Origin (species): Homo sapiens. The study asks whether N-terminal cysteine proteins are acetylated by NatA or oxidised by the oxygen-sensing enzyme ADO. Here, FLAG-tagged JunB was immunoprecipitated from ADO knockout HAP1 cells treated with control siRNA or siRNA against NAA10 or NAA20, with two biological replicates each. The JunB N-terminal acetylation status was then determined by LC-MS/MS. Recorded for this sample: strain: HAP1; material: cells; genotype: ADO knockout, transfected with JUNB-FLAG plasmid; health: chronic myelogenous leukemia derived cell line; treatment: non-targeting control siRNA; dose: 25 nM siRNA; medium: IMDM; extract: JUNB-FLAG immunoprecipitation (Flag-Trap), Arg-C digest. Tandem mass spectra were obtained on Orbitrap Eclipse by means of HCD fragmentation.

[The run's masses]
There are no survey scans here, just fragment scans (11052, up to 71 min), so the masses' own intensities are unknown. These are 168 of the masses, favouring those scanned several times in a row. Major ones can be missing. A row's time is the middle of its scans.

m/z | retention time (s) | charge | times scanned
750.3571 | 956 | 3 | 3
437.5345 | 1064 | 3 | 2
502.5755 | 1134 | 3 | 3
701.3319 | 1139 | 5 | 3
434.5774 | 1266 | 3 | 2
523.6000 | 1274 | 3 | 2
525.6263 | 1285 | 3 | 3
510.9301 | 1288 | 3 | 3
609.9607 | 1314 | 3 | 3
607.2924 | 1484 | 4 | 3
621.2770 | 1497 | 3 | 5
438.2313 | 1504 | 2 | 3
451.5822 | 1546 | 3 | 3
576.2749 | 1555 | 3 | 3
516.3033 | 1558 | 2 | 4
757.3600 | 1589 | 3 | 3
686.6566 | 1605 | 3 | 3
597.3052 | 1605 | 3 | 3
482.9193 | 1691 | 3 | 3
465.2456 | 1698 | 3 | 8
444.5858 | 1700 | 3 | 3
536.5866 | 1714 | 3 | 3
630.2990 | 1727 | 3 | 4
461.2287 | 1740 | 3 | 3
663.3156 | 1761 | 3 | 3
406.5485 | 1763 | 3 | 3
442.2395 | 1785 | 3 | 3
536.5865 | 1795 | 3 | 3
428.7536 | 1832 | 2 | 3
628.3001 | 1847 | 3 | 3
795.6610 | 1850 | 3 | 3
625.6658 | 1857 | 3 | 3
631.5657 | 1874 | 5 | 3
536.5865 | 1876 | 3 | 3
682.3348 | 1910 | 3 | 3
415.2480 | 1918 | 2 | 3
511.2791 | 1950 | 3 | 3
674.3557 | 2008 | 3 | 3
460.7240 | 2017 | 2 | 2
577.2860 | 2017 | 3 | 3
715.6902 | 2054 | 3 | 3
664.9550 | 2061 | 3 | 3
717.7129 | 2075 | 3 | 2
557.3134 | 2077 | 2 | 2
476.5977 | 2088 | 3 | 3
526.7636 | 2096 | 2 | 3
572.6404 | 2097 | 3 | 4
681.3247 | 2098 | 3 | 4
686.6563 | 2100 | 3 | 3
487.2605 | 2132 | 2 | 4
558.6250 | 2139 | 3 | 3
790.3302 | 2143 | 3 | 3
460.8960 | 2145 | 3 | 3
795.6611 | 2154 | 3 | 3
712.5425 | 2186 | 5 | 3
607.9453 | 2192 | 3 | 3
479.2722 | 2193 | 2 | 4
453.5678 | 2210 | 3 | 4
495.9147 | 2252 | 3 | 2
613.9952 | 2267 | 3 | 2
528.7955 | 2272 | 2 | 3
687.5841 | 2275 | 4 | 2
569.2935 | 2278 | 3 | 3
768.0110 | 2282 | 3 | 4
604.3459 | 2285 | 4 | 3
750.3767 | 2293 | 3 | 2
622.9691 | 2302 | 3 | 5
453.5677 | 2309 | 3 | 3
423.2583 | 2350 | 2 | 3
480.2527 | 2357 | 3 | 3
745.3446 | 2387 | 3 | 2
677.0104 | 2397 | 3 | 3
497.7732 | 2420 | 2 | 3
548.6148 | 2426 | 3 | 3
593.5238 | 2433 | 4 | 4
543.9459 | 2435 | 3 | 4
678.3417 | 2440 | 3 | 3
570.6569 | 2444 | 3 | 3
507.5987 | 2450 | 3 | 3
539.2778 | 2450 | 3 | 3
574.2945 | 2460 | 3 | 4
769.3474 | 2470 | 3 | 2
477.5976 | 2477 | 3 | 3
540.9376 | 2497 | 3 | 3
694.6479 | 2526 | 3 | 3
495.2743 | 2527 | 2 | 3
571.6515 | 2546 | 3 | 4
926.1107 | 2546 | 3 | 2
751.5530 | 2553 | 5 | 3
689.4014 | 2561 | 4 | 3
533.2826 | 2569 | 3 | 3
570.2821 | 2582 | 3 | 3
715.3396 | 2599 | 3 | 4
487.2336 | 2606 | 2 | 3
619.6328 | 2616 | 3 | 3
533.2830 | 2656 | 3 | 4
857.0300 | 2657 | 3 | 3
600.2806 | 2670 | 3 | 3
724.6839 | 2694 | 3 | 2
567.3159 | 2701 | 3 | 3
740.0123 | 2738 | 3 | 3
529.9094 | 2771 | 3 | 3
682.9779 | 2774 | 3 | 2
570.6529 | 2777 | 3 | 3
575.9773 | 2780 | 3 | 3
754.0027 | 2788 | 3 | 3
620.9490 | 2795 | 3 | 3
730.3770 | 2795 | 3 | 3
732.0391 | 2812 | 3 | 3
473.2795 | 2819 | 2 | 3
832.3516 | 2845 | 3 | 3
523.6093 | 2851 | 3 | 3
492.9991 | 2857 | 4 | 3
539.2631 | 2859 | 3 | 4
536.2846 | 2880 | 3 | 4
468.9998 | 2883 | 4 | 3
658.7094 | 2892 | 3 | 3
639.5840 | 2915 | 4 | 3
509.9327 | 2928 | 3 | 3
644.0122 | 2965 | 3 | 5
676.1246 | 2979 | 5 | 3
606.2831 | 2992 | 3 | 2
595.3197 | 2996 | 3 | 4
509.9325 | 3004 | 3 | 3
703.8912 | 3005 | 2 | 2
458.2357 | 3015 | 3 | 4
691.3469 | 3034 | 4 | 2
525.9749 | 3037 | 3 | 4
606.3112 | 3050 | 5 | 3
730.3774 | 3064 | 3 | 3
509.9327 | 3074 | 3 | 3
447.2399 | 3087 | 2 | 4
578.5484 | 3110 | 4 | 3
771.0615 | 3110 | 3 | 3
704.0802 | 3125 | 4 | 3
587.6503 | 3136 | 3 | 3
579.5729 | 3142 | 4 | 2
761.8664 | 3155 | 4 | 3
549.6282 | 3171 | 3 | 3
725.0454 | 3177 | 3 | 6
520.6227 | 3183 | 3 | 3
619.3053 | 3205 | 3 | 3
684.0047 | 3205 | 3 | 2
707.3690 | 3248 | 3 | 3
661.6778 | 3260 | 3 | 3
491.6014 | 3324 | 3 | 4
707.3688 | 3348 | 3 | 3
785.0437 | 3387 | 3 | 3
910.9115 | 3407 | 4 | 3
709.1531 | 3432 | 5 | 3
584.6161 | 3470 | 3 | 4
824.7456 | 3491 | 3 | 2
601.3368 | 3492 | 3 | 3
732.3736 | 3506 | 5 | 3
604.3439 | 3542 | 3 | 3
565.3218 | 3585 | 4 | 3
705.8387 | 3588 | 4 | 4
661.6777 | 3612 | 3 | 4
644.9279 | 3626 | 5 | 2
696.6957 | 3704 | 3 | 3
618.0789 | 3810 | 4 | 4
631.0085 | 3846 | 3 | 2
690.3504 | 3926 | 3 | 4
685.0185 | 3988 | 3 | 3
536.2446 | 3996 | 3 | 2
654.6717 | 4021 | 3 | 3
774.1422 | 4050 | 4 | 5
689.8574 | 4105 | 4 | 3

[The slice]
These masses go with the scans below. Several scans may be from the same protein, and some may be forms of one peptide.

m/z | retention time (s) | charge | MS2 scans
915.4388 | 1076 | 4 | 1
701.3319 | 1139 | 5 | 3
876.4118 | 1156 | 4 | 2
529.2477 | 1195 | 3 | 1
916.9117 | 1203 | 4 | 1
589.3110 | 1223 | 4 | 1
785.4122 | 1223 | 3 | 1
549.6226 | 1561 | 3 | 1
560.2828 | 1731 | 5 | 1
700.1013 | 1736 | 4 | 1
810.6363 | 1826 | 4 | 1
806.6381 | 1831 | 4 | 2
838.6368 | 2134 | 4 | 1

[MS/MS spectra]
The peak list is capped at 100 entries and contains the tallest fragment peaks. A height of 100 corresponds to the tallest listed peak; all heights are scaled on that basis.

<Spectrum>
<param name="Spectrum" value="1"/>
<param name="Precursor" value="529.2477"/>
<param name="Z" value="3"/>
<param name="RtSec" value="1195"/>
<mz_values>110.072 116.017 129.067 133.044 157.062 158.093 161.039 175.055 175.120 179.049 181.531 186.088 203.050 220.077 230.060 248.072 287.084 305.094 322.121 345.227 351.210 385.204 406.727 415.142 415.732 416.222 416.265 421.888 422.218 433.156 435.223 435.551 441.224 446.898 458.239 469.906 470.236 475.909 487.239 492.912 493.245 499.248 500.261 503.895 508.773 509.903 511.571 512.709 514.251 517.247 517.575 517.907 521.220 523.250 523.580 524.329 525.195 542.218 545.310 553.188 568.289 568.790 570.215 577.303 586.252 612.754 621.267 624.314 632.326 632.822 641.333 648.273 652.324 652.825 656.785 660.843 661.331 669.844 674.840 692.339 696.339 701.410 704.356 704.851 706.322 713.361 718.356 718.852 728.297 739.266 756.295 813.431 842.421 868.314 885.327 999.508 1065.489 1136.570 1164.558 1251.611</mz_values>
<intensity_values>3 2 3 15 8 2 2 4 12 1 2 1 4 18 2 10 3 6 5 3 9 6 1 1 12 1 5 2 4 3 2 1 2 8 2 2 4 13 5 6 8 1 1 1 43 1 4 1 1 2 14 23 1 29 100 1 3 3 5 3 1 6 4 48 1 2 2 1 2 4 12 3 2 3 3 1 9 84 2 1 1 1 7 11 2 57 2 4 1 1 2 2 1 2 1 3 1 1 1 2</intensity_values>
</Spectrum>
Rank 1: C[+57.0215]SGQHWEREAAVR
Certainty: high, 99%
Protein: Stromal cell-derived factor 2-like protein 1 (SDF2L1, Q9HCN8)
Fragment matches: H immonium at 110.072, a1 at 133.044, y1-NH3 at 158.093, y1 at 175.120, int(GQ) at 186.088, a2 at 220.077, b2-H2O at 230.060, b2 at 248.072, b3-H2O at 287.084, b3 at 305.094, y3 at 345.227, y6++ at 351.210, y7-H2O++ at 406.727, b4-H2O at 415.142, y7++ at 415.732, y4 at 416.265, b4 at 433.156, y11+++ at 446.898, y12+++ at 475.909, y8-NH3++ at 500.261, y8++ at 508.773, b8-NH3++ at 512.709, b8++ at 521.220, precursor-H2O+++ at 523.250, precursor-NH3+++ at 523.580, a5 at 542.218, y5 at 545.310, b5-NH3 at 553.188, y9-NH3++ at 568.790, b5 at 570.215, y9++ at 577.303, b10-NH3++ at 612.754, b10++ at 621.267, y10-H2O++ at 632.326, y10-NH3++ at 632.822, y10++ at 641.333, b11-NH3++ at 648.273, b11++ at 656.785, y11-H2O++ at 660.843, y11-NH3++ at 661.331, y11++ at 669.844, y6 at 701.410, y12-H2O++ at 704.356, y12-NH3++ at 704.851, b12++ at 706.322, y12++ at 713.361, a6 at 728.297, b6-NH3 at 739.266, b6 at 756.295, y7-NH3 at 813.431, b7-NH3 at 868.314, y8-NH3 at 999.508, y9-NH3 at 1136.570

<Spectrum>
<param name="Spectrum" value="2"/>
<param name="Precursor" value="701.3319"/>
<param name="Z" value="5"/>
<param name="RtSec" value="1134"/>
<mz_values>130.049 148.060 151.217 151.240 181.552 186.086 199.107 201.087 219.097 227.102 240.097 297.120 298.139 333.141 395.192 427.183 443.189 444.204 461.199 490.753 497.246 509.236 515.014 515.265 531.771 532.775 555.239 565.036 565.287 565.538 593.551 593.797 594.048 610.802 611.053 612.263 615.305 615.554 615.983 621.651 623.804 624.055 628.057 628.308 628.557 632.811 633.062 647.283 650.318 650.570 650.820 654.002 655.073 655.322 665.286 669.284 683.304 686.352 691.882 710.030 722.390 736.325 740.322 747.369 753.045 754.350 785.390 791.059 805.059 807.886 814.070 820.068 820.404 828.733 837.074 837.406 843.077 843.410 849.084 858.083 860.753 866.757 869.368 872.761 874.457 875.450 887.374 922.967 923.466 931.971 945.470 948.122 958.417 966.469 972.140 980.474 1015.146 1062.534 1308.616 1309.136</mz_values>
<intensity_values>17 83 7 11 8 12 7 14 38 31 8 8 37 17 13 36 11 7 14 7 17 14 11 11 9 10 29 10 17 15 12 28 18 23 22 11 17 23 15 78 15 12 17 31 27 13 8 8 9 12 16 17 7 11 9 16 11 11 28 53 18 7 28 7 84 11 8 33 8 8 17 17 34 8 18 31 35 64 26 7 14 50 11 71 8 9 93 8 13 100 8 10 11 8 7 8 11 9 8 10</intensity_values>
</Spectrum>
Rank 1: RPENPKPQDGKETKAADPPAENSSAPEAEQGGAE
Certainty: high, 99%
Protein: Y-box-binding protein 1 (YBX1, P67809)
Fragment matches: y1-H2O at 130.049, y1 at 148.060, int(QG) at 186.086, int(PE-CO) at 199.107, y2-H2O at 201.087, y2 at 219.097, int(PE) at 227.102, int(PAE) at 298.139, y4 at 333.141, int(PPAE) at 395.192, int(PEAE) at 427.183, y5-H2O at 443.189, y5 at 461.199, b4 at 497.246, int(PPAEN) at 509.236, b9++ at 531.771, int(PEAEQ) at 555.239, int(PEAEQG) at 612.263, b17+++ at 621.651, b18+++ at 654.002, b19+++ at 686.352, b20+++ at 710.030, b6 at 722.390, b21+++ at 753.045, b22+++ at 791.059, b23+++ at 820.068, b23+++ 13C at 820.404, b24+++ at 849.084, y9-H2O at 869.368, b25+++ at 872.761, b16++ at 874.457, y9 at 887.374, b17-H2O++ at 922.967, b17-NH3++ at 923.466, b17++ at 931.971, b27+++ at 948.122, y10 at 958.417, b9 at 1062.534

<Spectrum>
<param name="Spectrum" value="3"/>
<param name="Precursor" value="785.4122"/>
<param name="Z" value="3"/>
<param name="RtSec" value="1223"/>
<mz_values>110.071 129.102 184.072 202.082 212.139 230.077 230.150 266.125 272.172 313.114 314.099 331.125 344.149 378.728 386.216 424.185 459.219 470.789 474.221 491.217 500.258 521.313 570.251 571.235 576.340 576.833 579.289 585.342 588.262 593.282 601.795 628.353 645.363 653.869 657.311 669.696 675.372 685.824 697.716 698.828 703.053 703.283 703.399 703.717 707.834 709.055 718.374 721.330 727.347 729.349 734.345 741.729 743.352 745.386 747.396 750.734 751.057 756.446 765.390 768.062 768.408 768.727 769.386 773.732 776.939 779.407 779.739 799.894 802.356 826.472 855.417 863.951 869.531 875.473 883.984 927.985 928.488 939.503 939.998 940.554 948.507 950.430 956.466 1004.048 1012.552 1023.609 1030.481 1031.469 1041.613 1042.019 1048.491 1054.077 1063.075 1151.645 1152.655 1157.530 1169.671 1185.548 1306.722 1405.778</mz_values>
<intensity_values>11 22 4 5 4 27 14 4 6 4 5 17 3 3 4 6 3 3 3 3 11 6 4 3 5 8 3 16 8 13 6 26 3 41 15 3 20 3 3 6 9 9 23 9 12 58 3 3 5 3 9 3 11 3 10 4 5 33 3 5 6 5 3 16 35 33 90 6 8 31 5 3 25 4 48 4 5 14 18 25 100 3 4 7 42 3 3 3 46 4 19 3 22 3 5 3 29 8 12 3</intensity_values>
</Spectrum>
Rank 1: NDTKEDVFVHQTAIKKNNPR
Certainty: high, 99%
Protein: Y-box-binding protein 1 (YBX1, P67809) (or a close relative)
Fragment matches: H immonium at 110.071, a2 at 202.082, int(TK-H2O) at 212.139, b2 at 230.077, int(TK) at 230.150, int(HQ) at 266.125, y2 at 272.172, b3-H2O at 313.114, b3-NH3 at 314.099, b3 at 331.125, y6++ at 378.728, y3 at 386.216, b4 at 459.219, y8++ at 470.789, int(DTKE) at 474.221, int(EDVF) at 491.217, y4 at 500.258, y9++ at 521.313, b5-H2O at 570.251, b5-NH3 at 571.235, y10-H2O++ at 576.340, y10-NH3++ at 576.833, y10++ at 585.342, b5 at 588.262, b10++ at 593.282, y5 at 628.353, y11-NH3++ at 645.363, y11++ at 653.869, b11++ at 657.311, y17+++ at 675.372, b12-H2O++ at 698.828, b6 at 703.283, y12++ at 703.399, b12++ at 707.834, y18+++ at 709.055, b13-H2O++ at 734.345, b13++ at 743.352, y19+++ at 747.396, y6 at 756.446, y13++ at 776.939, precursor-H2O+++ at 779.407, precursor-NH3+++ at 779.739, b14++ at 799.894, b7 at 802.356, y14++ at 826.472, b15-NH3++ at 855.417, b15++ at 863.951, y7 at 869.531, y15-NH3++ at 875.473, y15++ at 883.984, b16++ at 927.985, b16++ 13C at 928.488, y16-H2O++ at 939.503, y16-NH3++ at 939.998, y8 at 940.554, y16++ at 948.507, y17-NH3++ at 1004.048, y17++ at 1012.552, y9-H2O at 1023.609, b9-H2O at 1030.481, b9-NH3 at 1031.469, y9 at 1041.613, b18++ at 1042.019, b9 at 1048.491, y18-H2O++ at 1054.077, y18++ at 1063.075, y10-NH3 at 1152.655, y10 at 1169.671, b10 at 1185.548, y11 at 1306.722

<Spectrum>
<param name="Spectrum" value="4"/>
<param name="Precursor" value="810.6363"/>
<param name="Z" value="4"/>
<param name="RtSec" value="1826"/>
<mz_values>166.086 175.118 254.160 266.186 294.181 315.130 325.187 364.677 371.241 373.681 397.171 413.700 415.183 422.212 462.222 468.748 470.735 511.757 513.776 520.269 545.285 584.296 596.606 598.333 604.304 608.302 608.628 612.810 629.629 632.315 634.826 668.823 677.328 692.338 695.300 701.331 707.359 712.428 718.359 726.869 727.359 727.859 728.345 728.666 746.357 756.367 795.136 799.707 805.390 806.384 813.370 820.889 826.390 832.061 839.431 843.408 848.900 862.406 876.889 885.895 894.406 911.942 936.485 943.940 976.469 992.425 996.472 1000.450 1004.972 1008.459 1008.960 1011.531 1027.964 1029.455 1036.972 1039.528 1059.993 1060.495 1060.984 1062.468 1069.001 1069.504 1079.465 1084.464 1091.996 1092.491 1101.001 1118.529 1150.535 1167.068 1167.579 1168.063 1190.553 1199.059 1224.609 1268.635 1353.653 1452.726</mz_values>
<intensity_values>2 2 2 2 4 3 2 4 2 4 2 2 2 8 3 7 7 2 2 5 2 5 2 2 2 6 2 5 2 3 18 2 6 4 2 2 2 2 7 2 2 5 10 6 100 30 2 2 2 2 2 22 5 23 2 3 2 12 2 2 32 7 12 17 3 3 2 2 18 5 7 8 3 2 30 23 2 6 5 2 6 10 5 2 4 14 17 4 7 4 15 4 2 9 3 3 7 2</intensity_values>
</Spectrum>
Rank 1: RPQYSNPPVQGEVM[+15.9949]EGADNQGAGEQGRPVR
Certainty: high, 99%
Protein: Y-box-binding protein 1 (YBX1, P67809)
Fragment matches: y1 at 175.118, b2 at 254.160, int(PPV) at 294.181, int(QGE) at 315.130, int(PVQ) at 325.187, b6-H2O++ at 364.677, y3 at 371.241, b6++ at 373.681, b7-NH3++ at 413.700, b7++ at 422.212, b8-NH3++ at 462.222, b8++ at 470.735, b9-NH3++ at 511.757, y10++ at 513.776, b9++ at 520.269, b4 at 545.285, b10++ at 584.296, y17+++ at 596.606, int(PPVQGE) at 608.302, b11++ at 612.810, y18+++ at 629.629, b5 at 632.315, y12++ at 634.826, b12-NH3++ at 668.823, b12++ at 677.328, y13++ at 692.338, y6 at 712.428, b13-NH3++ at 718.359, b13++ at 726.869, y14++ at 727.859, b6-H2O at 728.345, b6 at 746.357, y15++ at 756.367, y23+++ at 799.707, precursor-NH3++++ at 806.384, y16++ at 820.889, b7-NH3 at 826.390, y24+++ at 832.061, b7 at 843.408, y17-CH4SO++ at 862.406, y17-NH3++ at 885.895, y17++ at 894.406, y18-CH4SO++ at 911.942, y18++ at 943.940, y20-CH4SO++ at 1004.972, y19++ at 1008.459, y19++ 13C at 1008.960, a9 at 1011.531, y20-H2O++ at 1027.964, y20++ at 1036.972, b9 at 1039.528, y21-CH4SO++ at 1069.001, y21-CH4SO++ 13C at 1069.504, y21-H2O++ at 1091.996, y21-NH3++ at 1092.491, y21++ at 1101.001, y22-CH4SO++ at 1118.529, y22++ at 1150.535, y23-CH4SO++ at 1167.068, b10 at 1167.579, y23-NH3++ at 1190.553, y23++ at 1199.059, b11 at 1224.609, y12 at 1268.635, b12 at 1353.653, b13 at 1452.726

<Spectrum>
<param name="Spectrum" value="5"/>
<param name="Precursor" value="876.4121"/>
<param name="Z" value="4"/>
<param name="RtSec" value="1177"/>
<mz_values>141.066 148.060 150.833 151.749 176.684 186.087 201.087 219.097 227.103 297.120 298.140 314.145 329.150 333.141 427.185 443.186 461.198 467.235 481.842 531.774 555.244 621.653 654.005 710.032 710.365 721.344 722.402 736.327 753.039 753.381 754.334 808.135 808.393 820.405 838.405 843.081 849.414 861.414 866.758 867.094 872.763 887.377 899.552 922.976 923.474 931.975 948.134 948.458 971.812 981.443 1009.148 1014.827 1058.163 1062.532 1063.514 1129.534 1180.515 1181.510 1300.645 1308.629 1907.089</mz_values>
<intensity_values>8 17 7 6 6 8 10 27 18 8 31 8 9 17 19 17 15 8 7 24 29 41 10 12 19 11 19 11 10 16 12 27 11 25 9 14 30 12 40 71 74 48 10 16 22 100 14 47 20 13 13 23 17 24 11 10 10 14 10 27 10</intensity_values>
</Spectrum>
The same neutral mass as scan 2, in a different charge state. The peaks in common include scan 2's b21+++, b25+++, b27+++, y1, y2, y4, y5 and y9.
Rank 1: RPENPKPQDGKETKAADPPAENSSAPEAEQGGAE
Certainty: fairly high, 90%
Protein: Y-box-binding protein 1 (YBX1, P67809)
Fragment matches: y1 at 148.060, int(QG) at 186.087, y2-H2O at 201.087, y2 at 219.097, int(PE) at 227.103, int(PAE) at 298.140, int(QGGA) at 314.145, y4 at 333.141, int(PEAE) at 427.185, y5-H2O at 443.186, y5 at 461.198, b9++ at 531.774, int(PEAEQ) at 555.244, b17+++ at 621.653, b18+++ at 654.005, b20+++ at 710.032, b20+++ 13C at 710.365, b6 at 722.402, b21+++ at 753.039, b25+++ at 872.763, y9 at 887.377, b17-H2O++ at 922.976, b17-NH3++ at 923.474, b17++ at 931.975, b27+++ at 948.134, b28+++ at 971.812, b29+++ at 1014.827, b9 at 1062.532, b25++ at 1308.629

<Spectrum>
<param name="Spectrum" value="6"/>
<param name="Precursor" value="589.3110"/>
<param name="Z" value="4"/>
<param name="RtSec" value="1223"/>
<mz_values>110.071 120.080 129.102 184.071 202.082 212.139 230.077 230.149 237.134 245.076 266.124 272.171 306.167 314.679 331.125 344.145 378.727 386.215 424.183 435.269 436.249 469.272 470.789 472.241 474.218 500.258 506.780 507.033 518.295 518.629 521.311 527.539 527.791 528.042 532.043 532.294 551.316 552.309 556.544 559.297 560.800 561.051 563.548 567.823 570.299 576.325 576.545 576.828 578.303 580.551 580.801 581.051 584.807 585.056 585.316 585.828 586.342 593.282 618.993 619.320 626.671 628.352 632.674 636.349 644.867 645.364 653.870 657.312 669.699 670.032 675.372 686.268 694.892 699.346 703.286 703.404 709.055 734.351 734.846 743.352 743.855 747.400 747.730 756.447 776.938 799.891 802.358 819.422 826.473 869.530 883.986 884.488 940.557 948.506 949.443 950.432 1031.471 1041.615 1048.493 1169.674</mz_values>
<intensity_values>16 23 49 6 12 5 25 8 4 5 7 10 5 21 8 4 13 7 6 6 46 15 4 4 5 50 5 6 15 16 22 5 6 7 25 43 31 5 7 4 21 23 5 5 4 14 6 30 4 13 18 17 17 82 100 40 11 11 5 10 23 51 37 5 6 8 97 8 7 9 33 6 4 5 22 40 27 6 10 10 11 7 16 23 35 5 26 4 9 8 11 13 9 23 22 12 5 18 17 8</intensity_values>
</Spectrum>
Same neutral mass as scan 3, at another charge and at about the same time. Shared peaks include scan 3's y12++, y13++, y14++, y15++, y16++, y17+++, y18+++ and y19+++.
Rank 1: NDTKEDVFVHQTAIKKNNPR
Certainty: high, 99%
Protein: Y-box-binding protein 1 (YBX1, P67809) (or a close relative)
Fragment matches: H immonium at 110.071, F immonium at 120.080, a2 at 202.082, int(TK-H2O) at 212.139, b2 at 230.077, int(TK) at 230.149, int(VH) at 237.134, int(ED) at 245.076, int(HQ) at 266.124, y2 at 272.171, y5-NH3++ at 306.167, y5++ at 314.679, b3 at 331.125, int(EDV) at 344.145, y6++ at 378.727, y3 at 386.215, y7++ at 435.269, y11+++ at 436.249, y12+++ at 469.272, y8++ at 470.789, int(KEDV) at 472.241, int(DTKE) at 474.218, y4 at 500.258, y17++++ at 506.780, y17++++ 13C at 507.033, y13+++ at 518.295, y13+++ 13C at 518.629, y9++ at 521.311, y18++++ at 532.043, y18++++ 13C at 532.294, y14+++ at 551.316, y19++++ at 560.800, y19++++ 13C at 561.051, y10-NH3++ at 576.828, precursor-H2O++++ at 584.807, precursor-NH3++++ at 585.056, b10++ at 593.282, b16+++ at 618.993, y5 at 628.352, y16+++ at 632.674, y11-H2O++ at 644.867, y11-H2O++ 13C at 645.364, y11++ at 653.870, b11++ at 657.312, y17+++ at 675.372, b6-NH3 at 686.268, y12-NH3++ at 694.892, b6 at 703.286, y12++ at 703.404, y18+++ at 709.055, b13-H2O++ at 734.351, b13++ at 743.352, b13++ 13C at 743.855, y19+++ at 747.400, y19+++ 13C at 747.730, y6 at 756.447, y13++ at 776.938, b14++ at 799.891, b7 at 802.358, y14++ at 826.473, y7 at 869.530, y15++ at 883.986, y15++ 13C at 884.488, y16++ at 948.506, b9-NH3 at 1031.471, y9 at 1041.615, b9 at 1048.493, y10 at 1169.674

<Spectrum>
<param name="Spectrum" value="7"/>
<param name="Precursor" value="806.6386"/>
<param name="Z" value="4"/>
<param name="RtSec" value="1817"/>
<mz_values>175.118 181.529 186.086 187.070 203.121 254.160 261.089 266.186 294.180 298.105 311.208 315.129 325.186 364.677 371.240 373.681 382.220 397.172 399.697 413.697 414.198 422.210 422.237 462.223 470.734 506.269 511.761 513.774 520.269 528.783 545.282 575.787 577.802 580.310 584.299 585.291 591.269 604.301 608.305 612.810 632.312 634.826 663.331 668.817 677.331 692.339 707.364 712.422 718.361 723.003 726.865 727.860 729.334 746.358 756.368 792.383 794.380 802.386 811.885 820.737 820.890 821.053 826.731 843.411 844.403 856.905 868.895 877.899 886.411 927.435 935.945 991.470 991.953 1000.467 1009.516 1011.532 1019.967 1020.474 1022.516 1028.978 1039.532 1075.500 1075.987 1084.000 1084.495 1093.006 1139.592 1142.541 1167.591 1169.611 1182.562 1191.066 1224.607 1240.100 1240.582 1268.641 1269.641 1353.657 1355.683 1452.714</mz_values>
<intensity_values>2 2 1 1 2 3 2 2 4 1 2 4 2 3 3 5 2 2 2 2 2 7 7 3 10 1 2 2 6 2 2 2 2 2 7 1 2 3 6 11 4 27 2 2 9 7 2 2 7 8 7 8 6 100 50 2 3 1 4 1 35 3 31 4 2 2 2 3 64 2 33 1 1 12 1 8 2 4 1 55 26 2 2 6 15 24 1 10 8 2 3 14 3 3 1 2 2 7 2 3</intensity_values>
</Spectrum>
Against scan 4, the neutral mass is about 15.99 Da lighter. The peaks in common include that scan's y6, y10++, y12, y12++, y13++, y14++, y15++ and y16++. Moved by the same mass, divided by the ion's charge: that scan's y17++ to 886.411, y18++ to 935.945, y19++ to 1000.467, y20++ to 1028.978, y21++ to 1093.006.
Rank 1: RPQYSNPPVQGEVMEGADNQGAGEQGRPVR
Certainty: high, 98%
Protein: Y-box-binding protein 1 (YBX1, P67809)
Fragment matches: y1 at 175.118, int(QG) at 186.086, int(GE) at 187.070, b2 at 254.160, int(ME) at 261.089, int(PPV) at 294.180, int(QGE) at 315.129, int(PVQ) at 325.186, b6-H2O++ at 364.677, y3 at 371.240, b6++ at 373.681, b3 at 382.220, b7-NH3++ at 413.697, int(VQGE) at 414.198, b7++ at 422.210, int(PPVQ) at 422.237, b8-NH3++ at 462.223, b8++ at 470.734, b9-NH3++ at 511.761, y10++ at 513.774, b9++ at 520.269, b4 at 545.282, b10-NH3++ at 575.787, y11++ at 577.802, b10++ at 584.299, b11-NH3++ at 604.301, int(PPVQGE) at 608.305, b11++ at 612.810, b5 at 632.312, y12++ at 634.826, b12-NH3++ at 668.817, b12++ at 677.331, y13++ at 692.339, y6 at 712.422, a6 at 718.361, b13++ at 726.865, y14++ at 727.860, b6-NH3 at 729.334, b6 at 746.358, y15++ at 756.368, b14++ at 792.383, y23+++ at 794.380, precursor-NH3++++ at 802.386, y16-H2O++ at 811.885, y16++ at 820.890, y24+++ at 826.731, b7 at 843.411, b15++ at 856.905, y17-NH3++ at 877.899, y17++ at 886.411, y18-NH3++ at 927.435, y18++ at 935.945, y19-H2O++ at 991.470, y19-NH3++ at 991.953, y19++ at 1000.467, y10-NH3 at 1009.516, a9 at 1011.532, y20-H2O++ at 1019.967, y20-H2O++ 13C at 1020.474, y20++ at 1028.978, b9 at 1039.532, y21-H2O++ at 1084.000, y21-NH3++ at 1084.495, y21++ at 1093.006, a10 at 1139.592, y22++ at 1142.541, b10 at 1167.591, y23-NH3++ at 1182.562, y23++ at 1191.066, b11 at 1224.607, y12 at 1268.641, y12 13C at 1269.641, b12 at 1353.657, b13 at 1452.714

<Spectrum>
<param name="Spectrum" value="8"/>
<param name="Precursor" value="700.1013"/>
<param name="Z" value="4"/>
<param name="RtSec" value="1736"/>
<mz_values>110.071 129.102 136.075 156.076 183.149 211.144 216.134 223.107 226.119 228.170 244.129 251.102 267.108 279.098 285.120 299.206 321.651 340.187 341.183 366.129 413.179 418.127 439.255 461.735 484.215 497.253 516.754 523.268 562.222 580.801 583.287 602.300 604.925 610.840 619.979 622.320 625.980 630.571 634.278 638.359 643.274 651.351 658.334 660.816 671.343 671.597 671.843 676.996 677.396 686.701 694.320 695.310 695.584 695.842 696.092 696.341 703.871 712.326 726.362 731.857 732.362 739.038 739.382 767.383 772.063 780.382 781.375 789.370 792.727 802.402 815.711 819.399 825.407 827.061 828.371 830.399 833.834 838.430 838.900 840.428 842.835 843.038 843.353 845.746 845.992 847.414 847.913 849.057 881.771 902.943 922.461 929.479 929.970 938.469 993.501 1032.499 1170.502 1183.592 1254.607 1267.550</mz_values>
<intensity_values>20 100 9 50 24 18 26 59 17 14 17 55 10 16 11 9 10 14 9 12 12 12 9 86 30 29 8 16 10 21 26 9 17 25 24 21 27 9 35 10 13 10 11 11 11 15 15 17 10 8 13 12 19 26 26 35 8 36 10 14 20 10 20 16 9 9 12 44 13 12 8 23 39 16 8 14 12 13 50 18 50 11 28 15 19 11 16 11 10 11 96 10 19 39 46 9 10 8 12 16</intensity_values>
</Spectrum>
Rank 1: DYSKKPTPDKC[+57.0215]AADVKAPLEVAQEH
Certainty: high, 99%
Protein: Pyridoxal phosphate homeostasis protein (PLPBP, O94903)
Fragment matches: H immonium at 110.071, Y immonium at 136.075, y1 at 156.076, int(PL-CO) at 183.149, int(PL) at 211.144, int(SK) at 216.134, int(VK) at 228.170, int(DK) at 244.129, a2 at 251.102, y2-H2O at 267.108, b2 at 279.098, y2 at 285.120, int(VKA) at 299.206, int(PLE) at 340.187, int(PDK) at 341.183, b3 at 366.129, y3 at 413.179, int(PLEV) at 439.255, y8++ at 461.735, y4 at 484.215, y9++ at 497.253, b9++ at 516.754, b10++ at 580.801, y5 at 583.287, b16+++ at 602.300, y11++ at 610.840, b5 at 622.320, b17+++ at 625.980, b18+++ at 658.334, b11++ at 660.816, y24++++ at 671.343, y24++++ 13C at 671.597, y24++++ 13C2 at 671.843, y6-H2O at 694.320, precursor-NH3++++ at 695.842, precursor-NH3++++ 13C at 696.092, b12++ at 696.341, y13++ at 703.871, y6 at 712.326, b13++ at 731.857, b13++ 13C at 732.362, b20+++ at 739.038, y14++ at 739.382, b21+++ at 772.063, b14++ at 789.370, b7-H2O at 802.402, y15++ at 819.399, y7 at 825.407, b23+++ at 838.430, b15++ at 838.900, y23+++ at 840.428, b16++ at 902.943, y8 at 922.461, b17++ at 938.469, y9 at 993.501, b9 at 1032.499

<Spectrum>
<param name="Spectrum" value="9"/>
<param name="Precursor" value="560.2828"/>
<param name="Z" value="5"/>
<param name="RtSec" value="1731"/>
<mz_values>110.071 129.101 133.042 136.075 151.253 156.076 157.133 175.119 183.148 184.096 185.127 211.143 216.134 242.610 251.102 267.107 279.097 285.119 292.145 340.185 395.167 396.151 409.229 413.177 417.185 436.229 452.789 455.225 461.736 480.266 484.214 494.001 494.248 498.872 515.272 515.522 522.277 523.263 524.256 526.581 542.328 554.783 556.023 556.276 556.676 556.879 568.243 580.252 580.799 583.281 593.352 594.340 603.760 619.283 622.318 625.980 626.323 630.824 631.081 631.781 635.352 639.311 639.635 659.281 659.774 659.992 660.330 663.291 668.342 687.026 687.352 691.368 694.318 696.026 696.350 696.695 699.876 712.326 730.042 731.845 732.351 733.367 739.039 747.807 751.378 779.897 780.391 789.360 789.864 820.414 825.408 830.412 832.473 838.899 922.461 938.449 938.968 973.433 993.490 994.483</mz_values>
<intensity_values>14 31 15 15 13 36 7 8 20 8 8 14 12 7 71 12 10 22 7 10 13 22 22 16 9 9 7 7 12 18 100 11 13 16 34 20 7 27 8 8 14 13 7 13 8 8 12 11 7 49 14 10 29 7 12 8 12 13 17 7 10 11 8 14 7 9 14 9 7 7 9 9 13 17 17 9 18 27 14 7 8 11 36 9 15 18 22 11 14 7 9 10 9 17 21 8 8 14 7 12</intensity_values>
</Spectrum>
Same neutral mass as scan 8, in a different charge state and at about the same time. Shared peaks include scan 8's y3, y4, y5, y6, y7, y8, y8++ and y9.
Rank 1: DYSKKPTPDKC[+57.0215]AADVKAPLEVAQEH
Certainty: high, 99%
Protein: Pyridoxal phosphate homeostasis protein (PLPBP, O94903)
Fragment matches: H immonium at 110.071, C(cam) immonium at 133.042, Y immonium at 136.075, y1 at 156.076, int(PL-CO) at 183.148, int(PL) at 211.143, int(SK) at 216.134, y4++ at 242.610, a2 at 251.102, y2-H2O at 267.107, b2 at 279.097, y2 at 285.119, y5++ at 292.145, int(PLE) at 340.185, y3-H2O at 395.167, y3-NH3 at 396.151, y3 at 413.177, y8++ at 461.736, y4 at 484.214, b14+++ at 526.581, precursor-H2O^5 at 556.676, precursor-NH3^5 at 556.879, b10++ at 580.799, y5 at 583.281, b5 at 622.318, b17+++ at 625.980, y18+++ at 659.992, y18+++ 13C at 660.330, y12++ at 668.342, y6-H2O at 694.318, b19+++ at 696.026, y6 at 712.326, b13++ at 731.845, b13++ 13C at 732.351, b20+++ at 739.039, b14++ at 789.360, b14++ 13C at 789.864, b7 at 820.414, y7 at 825.408, b15++ at 838.899, y8 at 922.461, y9 at 993.490

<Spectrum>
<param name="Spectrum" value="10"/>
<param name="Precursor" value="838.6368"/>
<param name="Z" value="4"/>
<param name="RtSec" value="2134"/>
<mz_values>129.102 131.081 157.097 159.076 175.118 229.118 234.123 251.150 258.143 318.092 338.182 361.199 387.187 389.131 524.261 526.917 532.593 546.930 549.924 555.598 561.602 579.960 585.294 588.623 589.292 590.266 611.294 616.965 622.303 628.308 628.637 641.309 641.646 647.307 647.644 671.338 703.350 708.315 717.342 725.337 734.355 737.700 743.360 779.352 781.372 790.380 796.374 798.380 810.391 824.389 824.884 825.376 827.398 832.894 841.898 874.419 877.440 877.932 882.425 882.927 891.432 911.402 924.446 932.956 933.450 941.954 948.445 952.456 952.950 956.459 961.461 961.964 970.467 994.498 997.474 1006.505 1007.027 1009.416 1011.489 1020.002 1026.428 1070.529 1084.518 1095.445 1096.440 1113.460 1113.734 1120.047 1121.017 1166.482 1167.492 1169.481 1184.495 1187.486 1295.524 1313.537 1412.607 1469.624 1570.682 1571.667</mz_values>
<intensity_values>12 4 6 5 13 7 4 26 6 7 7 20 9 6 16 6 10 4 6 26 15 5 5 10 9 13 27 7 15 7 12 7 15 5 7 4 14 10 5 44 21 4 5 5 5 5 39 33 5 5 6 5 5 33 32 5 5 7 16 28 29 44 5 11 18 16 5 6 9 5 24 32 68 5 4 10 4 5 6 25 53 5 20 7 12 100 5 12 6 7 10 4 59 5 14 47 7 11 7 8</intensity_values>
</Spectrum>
Rank 1: LHSHDIKYGSGSGQQSVTGVEASDDANSYWR
Certainty: high, 99%
Protein: Stromal cell-derived factor 2-like protein 1 (SDF2L1, Q9HCN8)
Fragment matches: int(GV-CO) at 129.102, int(TG-CO) at 131.081, int(GV) at 157.097, int(TG) at 159.076, y1 at 175.118, b4-H2O++ at 229.118, b2 at 251.150, int(VTG) at 258.143, int(SDD) at 318.092, b3 at 338.182, y2 at 361.199, int(TGVE) at 387.187, int(ASDD) at 389.131, y3 at 524.261, b15+++ at 532.593, b16+++ at 561.602, b11-H2O++ at 589.292, b5 at 590.266, y4 at 611.294, b18+++ at 628.308, b18+++ 13C at 628.637, b19+++ at 647.307, b19+++ 13C at 647.644, b6 at 703.350, y5-NH3 at 708.315, y5 at 725.337, b14++ at 734.355, y6-NH3 at 779.352, y6 at 796.374, b15++ at 798.380, b16-H2O++ at 832.894, b16++ at 841.898, b17-H2O++ at 882.425, b17-NH3++ at 882.927, b17++ at 891.432, y7 at 911.402, b18-H2O++ at 932.956, b18-NH3++ at 933.450, b18++ at 941.954, b19-H2O++ at 961.461, b19-H2O++ 13C at 961.964, b19++ at 970.467, b20-NH3++ at 1011.489, b20++ at 1020.002, y8 at 1026.428, b21++ at 1084.518, y9-H2O at 1095.445, y9-NH3 at 1096.440, y9 at 1113.460, b22++ at 1120.047, y10-H2O at 1166.482, y10 at 1184.495, y11-H2O at 1295.524, y11 at 1313.537, y12 at 1412.607, y13 at 1469.624, y14 at 1570.682

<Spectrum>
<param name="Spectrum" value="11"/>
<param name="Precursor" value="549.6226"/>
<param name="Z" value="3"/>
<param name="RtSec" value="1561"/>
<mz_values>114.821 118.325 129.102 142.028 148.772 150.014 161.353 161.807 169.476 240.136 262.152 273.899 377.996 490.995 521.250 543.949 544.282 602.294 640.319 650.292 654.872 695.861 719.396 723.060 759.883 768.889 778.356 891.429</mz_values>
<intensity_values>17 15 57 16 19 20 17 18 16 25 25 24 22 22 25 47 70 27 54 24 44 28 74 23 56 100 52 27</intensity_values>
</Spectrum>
Rank 1: KELQKELQEQMSR
Certainty: high, 99%
Protein: eIF5-mimic protein 2 (BZW1, Q7L1Q6)
Fragment matches: b2-H2O at 240.136, y2 at 262.152, y4 at 521.250, precursor-NH3+++ at 543.949, precursor-NH3+++ 13C at 544.282, y5 at 650.292, y12++ at 759.883, y6 at 778.356, y7 at 891.429

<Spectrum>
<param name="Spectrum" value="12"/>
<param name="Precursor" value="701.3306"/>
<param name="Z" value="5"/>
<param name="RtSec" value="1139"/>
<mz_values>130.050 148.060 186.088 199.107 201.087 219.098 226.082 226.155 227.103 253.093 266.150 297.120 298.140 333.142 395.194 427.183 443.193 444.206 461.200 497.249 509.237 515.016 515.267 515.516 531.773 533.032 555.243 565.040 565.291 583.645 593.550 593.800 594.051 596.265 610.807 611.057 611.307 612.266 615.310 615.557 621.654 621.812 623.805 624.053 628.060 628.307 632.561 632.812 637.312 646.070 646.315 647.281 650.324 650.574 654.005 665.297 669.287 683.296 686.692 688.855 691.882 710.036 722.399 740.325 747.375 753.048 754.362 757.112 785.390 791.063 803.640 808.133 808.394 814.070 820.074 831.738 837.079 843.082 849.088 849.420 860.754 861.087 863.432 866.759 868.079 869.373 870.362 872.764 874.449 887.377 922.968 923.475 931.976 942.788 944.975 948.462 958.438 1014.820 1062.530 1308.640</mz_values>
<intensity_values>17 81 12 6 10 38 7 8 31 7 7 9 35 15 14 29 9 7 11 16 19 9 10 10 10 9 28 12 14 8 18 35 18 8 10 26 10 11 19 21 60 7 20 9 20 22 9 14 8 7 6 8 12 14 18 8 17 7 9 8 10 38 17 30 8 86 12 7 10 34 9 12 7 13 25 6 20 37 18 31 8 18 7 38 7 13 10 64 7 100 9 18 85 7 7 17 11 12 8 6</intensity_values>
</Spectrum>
Same neutral mass as scan 5, at another charge. The peaks in common include that scan's b25++, b25+++, b29+++, y1, y2, y4, y5 and y9.
Rank 1: RPENPKPQDGKETKAADPPAENSSAPEAEQGGAE
Certainty: high, 99%
Protein: Y-box-binding protein 1 (YBX1, P67809)
Fragment matches: y1-H2O at 130.050, y1 at 148.060, int(QG) at 186.088, int(PE-CO) at 199.107, y2-H2O at 201.087, y2 at 219.098, int(PK) at 226.155, int(PE) at 227.103, int(PPA) at 266.150, int(PAE) at 298.140, y4 at 333.142, int(PPAE) at 395.194, int(PEAE) at 427.183, y5-H2O at 443.193, y5 at 461.200, b4 at 497.249, int(PPAEN) at 509.237, b9++ at 531.773, int(PEAEQ) at 555.243, int(PEAEQG) at 612.266, b17+++ at 621.654, b18+++ at 654.005, b12++ at 688.855, b20+++ at 710.036, b6 at 722.399, b21+++ at 753.048, b22+++ at 791.063, b23+++ at 820.074, b24+++ at 849.088, b24+++ 13C at 849.420, y9-H2O at 869.373, b25+++ at 872.764, y9 at 887.377, b17-H2O++ at 922.968, b17-H2O++ 13C at 923.475, b17++ at 931.976, b29+++ at 1014.820, b9 at 1062.530, b25++ at 1308.640

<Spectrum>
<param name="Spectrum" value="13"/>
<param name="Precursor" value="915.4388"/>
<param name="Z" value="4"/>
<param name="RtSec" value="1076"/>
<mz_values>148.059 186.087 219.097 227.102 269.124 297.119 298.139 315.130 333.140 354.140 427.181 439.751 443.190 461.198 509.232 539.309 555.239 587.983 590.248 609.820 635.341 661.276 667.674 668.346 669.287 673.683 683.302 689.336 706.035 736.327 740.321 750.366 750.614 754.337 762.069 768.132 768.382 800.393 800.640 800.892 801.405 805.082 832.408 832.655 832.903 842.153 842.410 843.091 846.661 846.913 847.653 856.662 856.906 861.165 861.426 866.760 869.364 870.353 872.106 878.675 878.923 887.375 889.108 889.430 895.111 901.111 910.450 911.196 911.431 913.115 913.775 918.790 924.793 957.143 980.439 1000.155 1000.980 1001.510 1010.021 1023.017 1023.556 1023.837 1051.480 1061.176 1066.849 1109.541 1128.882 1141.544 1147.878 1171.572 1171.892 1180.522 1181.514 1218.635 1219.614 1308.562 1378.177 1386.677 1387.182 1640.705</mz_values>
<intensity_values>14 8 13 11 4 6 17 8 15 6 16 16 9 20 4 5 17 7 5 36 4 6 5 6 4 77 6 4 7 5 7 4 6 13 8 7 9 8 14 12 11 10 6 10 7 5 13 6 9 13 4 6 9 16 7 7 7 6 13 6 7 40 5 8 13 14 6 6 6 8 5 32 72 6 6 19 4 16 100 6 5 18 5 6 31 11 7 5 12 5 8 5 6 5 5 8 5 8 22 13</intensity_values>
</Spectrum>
Compared with scan 2, the neutral mass is about 156.10 Da heavier. Recurring here: scan 2's y1, y2, y4, y5 and y9. Shifted by that mass, divided by the ion's charge: that scan's b9 to 1218.635 (b10 here), b9++ to 609.820 (b10++ here), b17++ to 1010.021 (b18++ here), b17+++ to 673.683 (b18+++ here), b18+++ to 706.035 (b19+++ here).
Rank 1: RRPENPKPQDGKETKAADPPAENSSAPEAEQGGAE
Certainty: high, 99%
Protein: Y-box-binding protein 1 (YBX1, P67809)
Fragment matches: y1 at 148.059, int(QG) at 186.087, y2 at 219.097, int(PE) at 227.102, int(PAE) at 298.139, y4-H2O at 315.130, y4 at 333.140, int(PEAE) at 427.181, b7++ at 439.751, y5-H2O at 443.190, y5 at 461.198, int(PPAEN) at 509.232, b4 at 539.309, int(PEAEQ) at 555.239, b15+++ at 587.983, y6 at 590.248, b10++ at 609.820, b17+++ at 635.341, y7 at 661.276, b18+++ at 673.683, b19+++ at 706.035, b21+++ at 762.069, b22+++ at 805.082, b23+++ at 843.091, y9-H2O at 869.364, y9-NH3 at 870.353, b24+++ at 872.106, y9 at 887.375, b25+++ at 901.111, b26+++ at 924.793, b27+++ at 957.143, b28+++ at 1000.155, b18-NH3++ at 1001.510, b18++ at 1010.021, b29+++ at 1023.837, b30+++ at 1066.849, b31+++ at 1109.541, b10 at 1218.635, b26-NH3++ at 1378.177, b26++ at 1386.677, b26++ 13C at 1387.182, y17 at 1640.705

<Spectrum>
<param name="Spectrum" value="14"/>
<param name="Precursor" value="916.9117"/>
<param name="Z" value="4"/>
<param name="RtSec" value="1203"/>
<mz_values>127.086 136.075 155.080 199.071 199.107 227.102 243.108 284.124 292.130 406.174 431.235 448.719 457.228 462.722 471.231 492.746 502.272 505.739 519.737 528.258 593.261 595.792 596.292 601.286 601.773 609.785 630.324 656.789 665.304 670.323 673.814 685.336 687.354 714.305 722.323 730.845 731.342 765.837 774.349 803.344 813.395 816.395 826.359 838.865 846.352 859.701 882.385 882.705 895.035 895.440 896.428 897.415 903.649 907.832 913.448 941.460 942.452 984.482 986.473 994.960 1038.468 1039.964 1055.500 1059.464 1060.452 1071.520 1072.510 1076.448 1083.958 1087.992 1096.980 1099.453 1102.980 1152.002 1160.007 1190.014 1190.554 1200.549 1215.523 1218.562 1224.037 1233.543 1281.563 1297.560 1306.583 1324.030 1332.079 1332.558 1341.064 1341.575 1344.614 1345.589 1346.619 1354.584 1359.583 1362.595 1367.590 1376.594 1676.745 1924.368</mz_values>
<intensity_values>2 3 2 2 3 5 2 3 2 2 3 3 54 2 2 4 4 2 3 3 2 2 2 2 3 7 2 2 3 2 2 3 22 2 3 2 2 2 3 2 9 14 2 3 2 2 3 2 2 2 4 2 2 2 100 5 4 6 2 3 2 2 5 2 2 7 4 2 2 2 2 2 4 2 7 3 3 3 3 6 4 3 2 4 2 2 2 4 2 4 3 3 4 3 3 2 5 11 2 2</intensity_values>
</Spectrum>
Rank 1: GPPRNYQQNYQNSESGEKNEGSESAPEGQAQQR
Certainty: high, 99%
Protein: Y-box-binding protein 1 (YBX1, P67809)
Fragment matches: a2 at 127.086, Y immonium at 136.075, b2 at 155.080, int(PE-CO) at 199.107, int(PE) at 227.102, int(QN) at 243.108, int(PEG) at 284.124, int(YQ) at 292.130, int(NYQ) at 406.174, y3 at 431.235, y8-NH3++ at 448.719, y8++ at 457.228, b8-NH3++ at 462.722, b8++ at 471.231, y9++ at 492.746, y4 at 502.272, b9-NH3++ at 519.737, b9++ at 528.258, b10++ at 609.785, y5 at 630.324, b11-NH3++ at 665.304, y6-NH3 at 670.323, b11++ at 673.814, b6 at 685.336, y6 at 687.354, b12-NH3++ at 722.323, b12++ at 730.845, b19+++ at 731.342, b13-NH3++ at 765.837, b13++ at 774.349, b7 at 813.395, y7 at 816.395, b14++ at 838.865, b15++ at 882.385, y8-H2O at 895.440, y8-NH3 at 896.428, y8 at 913.448, b8 at 941.460, y9 at 984.482, y19++ at 994.960, b9-NH3 at 1038.468, b9 at 1055.500, y20++ at 1059.464, y10 at 1071.520, b19-NH3++ at 1087.992, y21++ at 1102.980, b20-H2O++ at 1152.002, y22++ at 1160.007, y11 at 1200.549, y23-NH3++ at 1215.523, b10 at 1218.562, y23++ at 1224.037, b23++ at 1297.560, b24-H2O++ at 1332.079, b24-NH3++ at 1332.558, b24++ at 1341.064, b24++ 13C at 1341.575, y13 at 1344.614, b11 at 1346.619, y25++ at 1362.595, b25-H2O++ at 1367.590, b25++ at 1376.594, b14 at 1676.745

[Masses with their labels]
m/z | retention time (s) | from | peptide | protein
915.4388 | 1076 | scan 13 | RRPENPKPQDGKETKAADPPAENSSAPEAEQGGAE | YBX1
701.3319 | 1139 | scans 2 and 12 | RPENPKPQDGKETKAADPPAENSSAPEAEQGGAE | YBX1
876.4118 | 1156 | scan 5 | RPENPKPQDGKETKAADPPAENSSAPEAEQGGAE | YBX1
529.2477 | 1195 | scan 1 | C[+57.0215]SGQHWEREAAVR | SDF2L1
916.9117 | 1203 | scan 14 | GPPRNYQQNYQNSESGEKNEGSESAPEGQAQQR | YBX1
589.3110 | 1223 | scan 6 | NDTKEDVFVHQTAIKKNNPR | YBX1 (or a close relative)
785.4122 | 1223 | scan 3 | NDTKEDVFVHQTAIKKNNPR | YBX1 (or a close relative)
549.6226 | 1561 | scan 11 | KELQKELQEQMSR | BZW1
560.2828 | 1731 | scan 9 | DYSKKPTPDKC[+57.0215]AADVKAPLEVAQEH | PLPBP
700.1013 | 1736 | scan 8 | DYSKKPTPDKC[+57.0215]AADVKAPLEVAQEH | PLPBP
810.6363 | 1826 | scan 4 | RPQYSNPPVQGEVM[+15.9949]EGADNQGAGEQGRPVR | YBX1
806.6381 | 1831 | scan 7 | RPQYSNPPVQGEVMEGADNQGAGEQGRPVR | YBX1
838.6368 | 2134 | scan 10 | LHSHDIKYGSGSGQQSVTGVEASDDANSYWR | SDF2L1

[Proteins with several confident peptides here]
- Scans 1 and 10: 2 peptides of Stromal cell-derived factor 2-like protein 1 (SDF2L1, Q9HCN8). These scans cover residues 53-83 and 149-161 of its 221 residues.
- Scans 2, 3, 4, 5, 6, 7, 12, 13 and 14: 5 peptides of Y-box-binding protein 1 (YBX1, P67809). These scans cover residues 78-97, 153-185, 205-234 and 290-324 of its 324 residues. 1 of the peptides could also come from a close relative.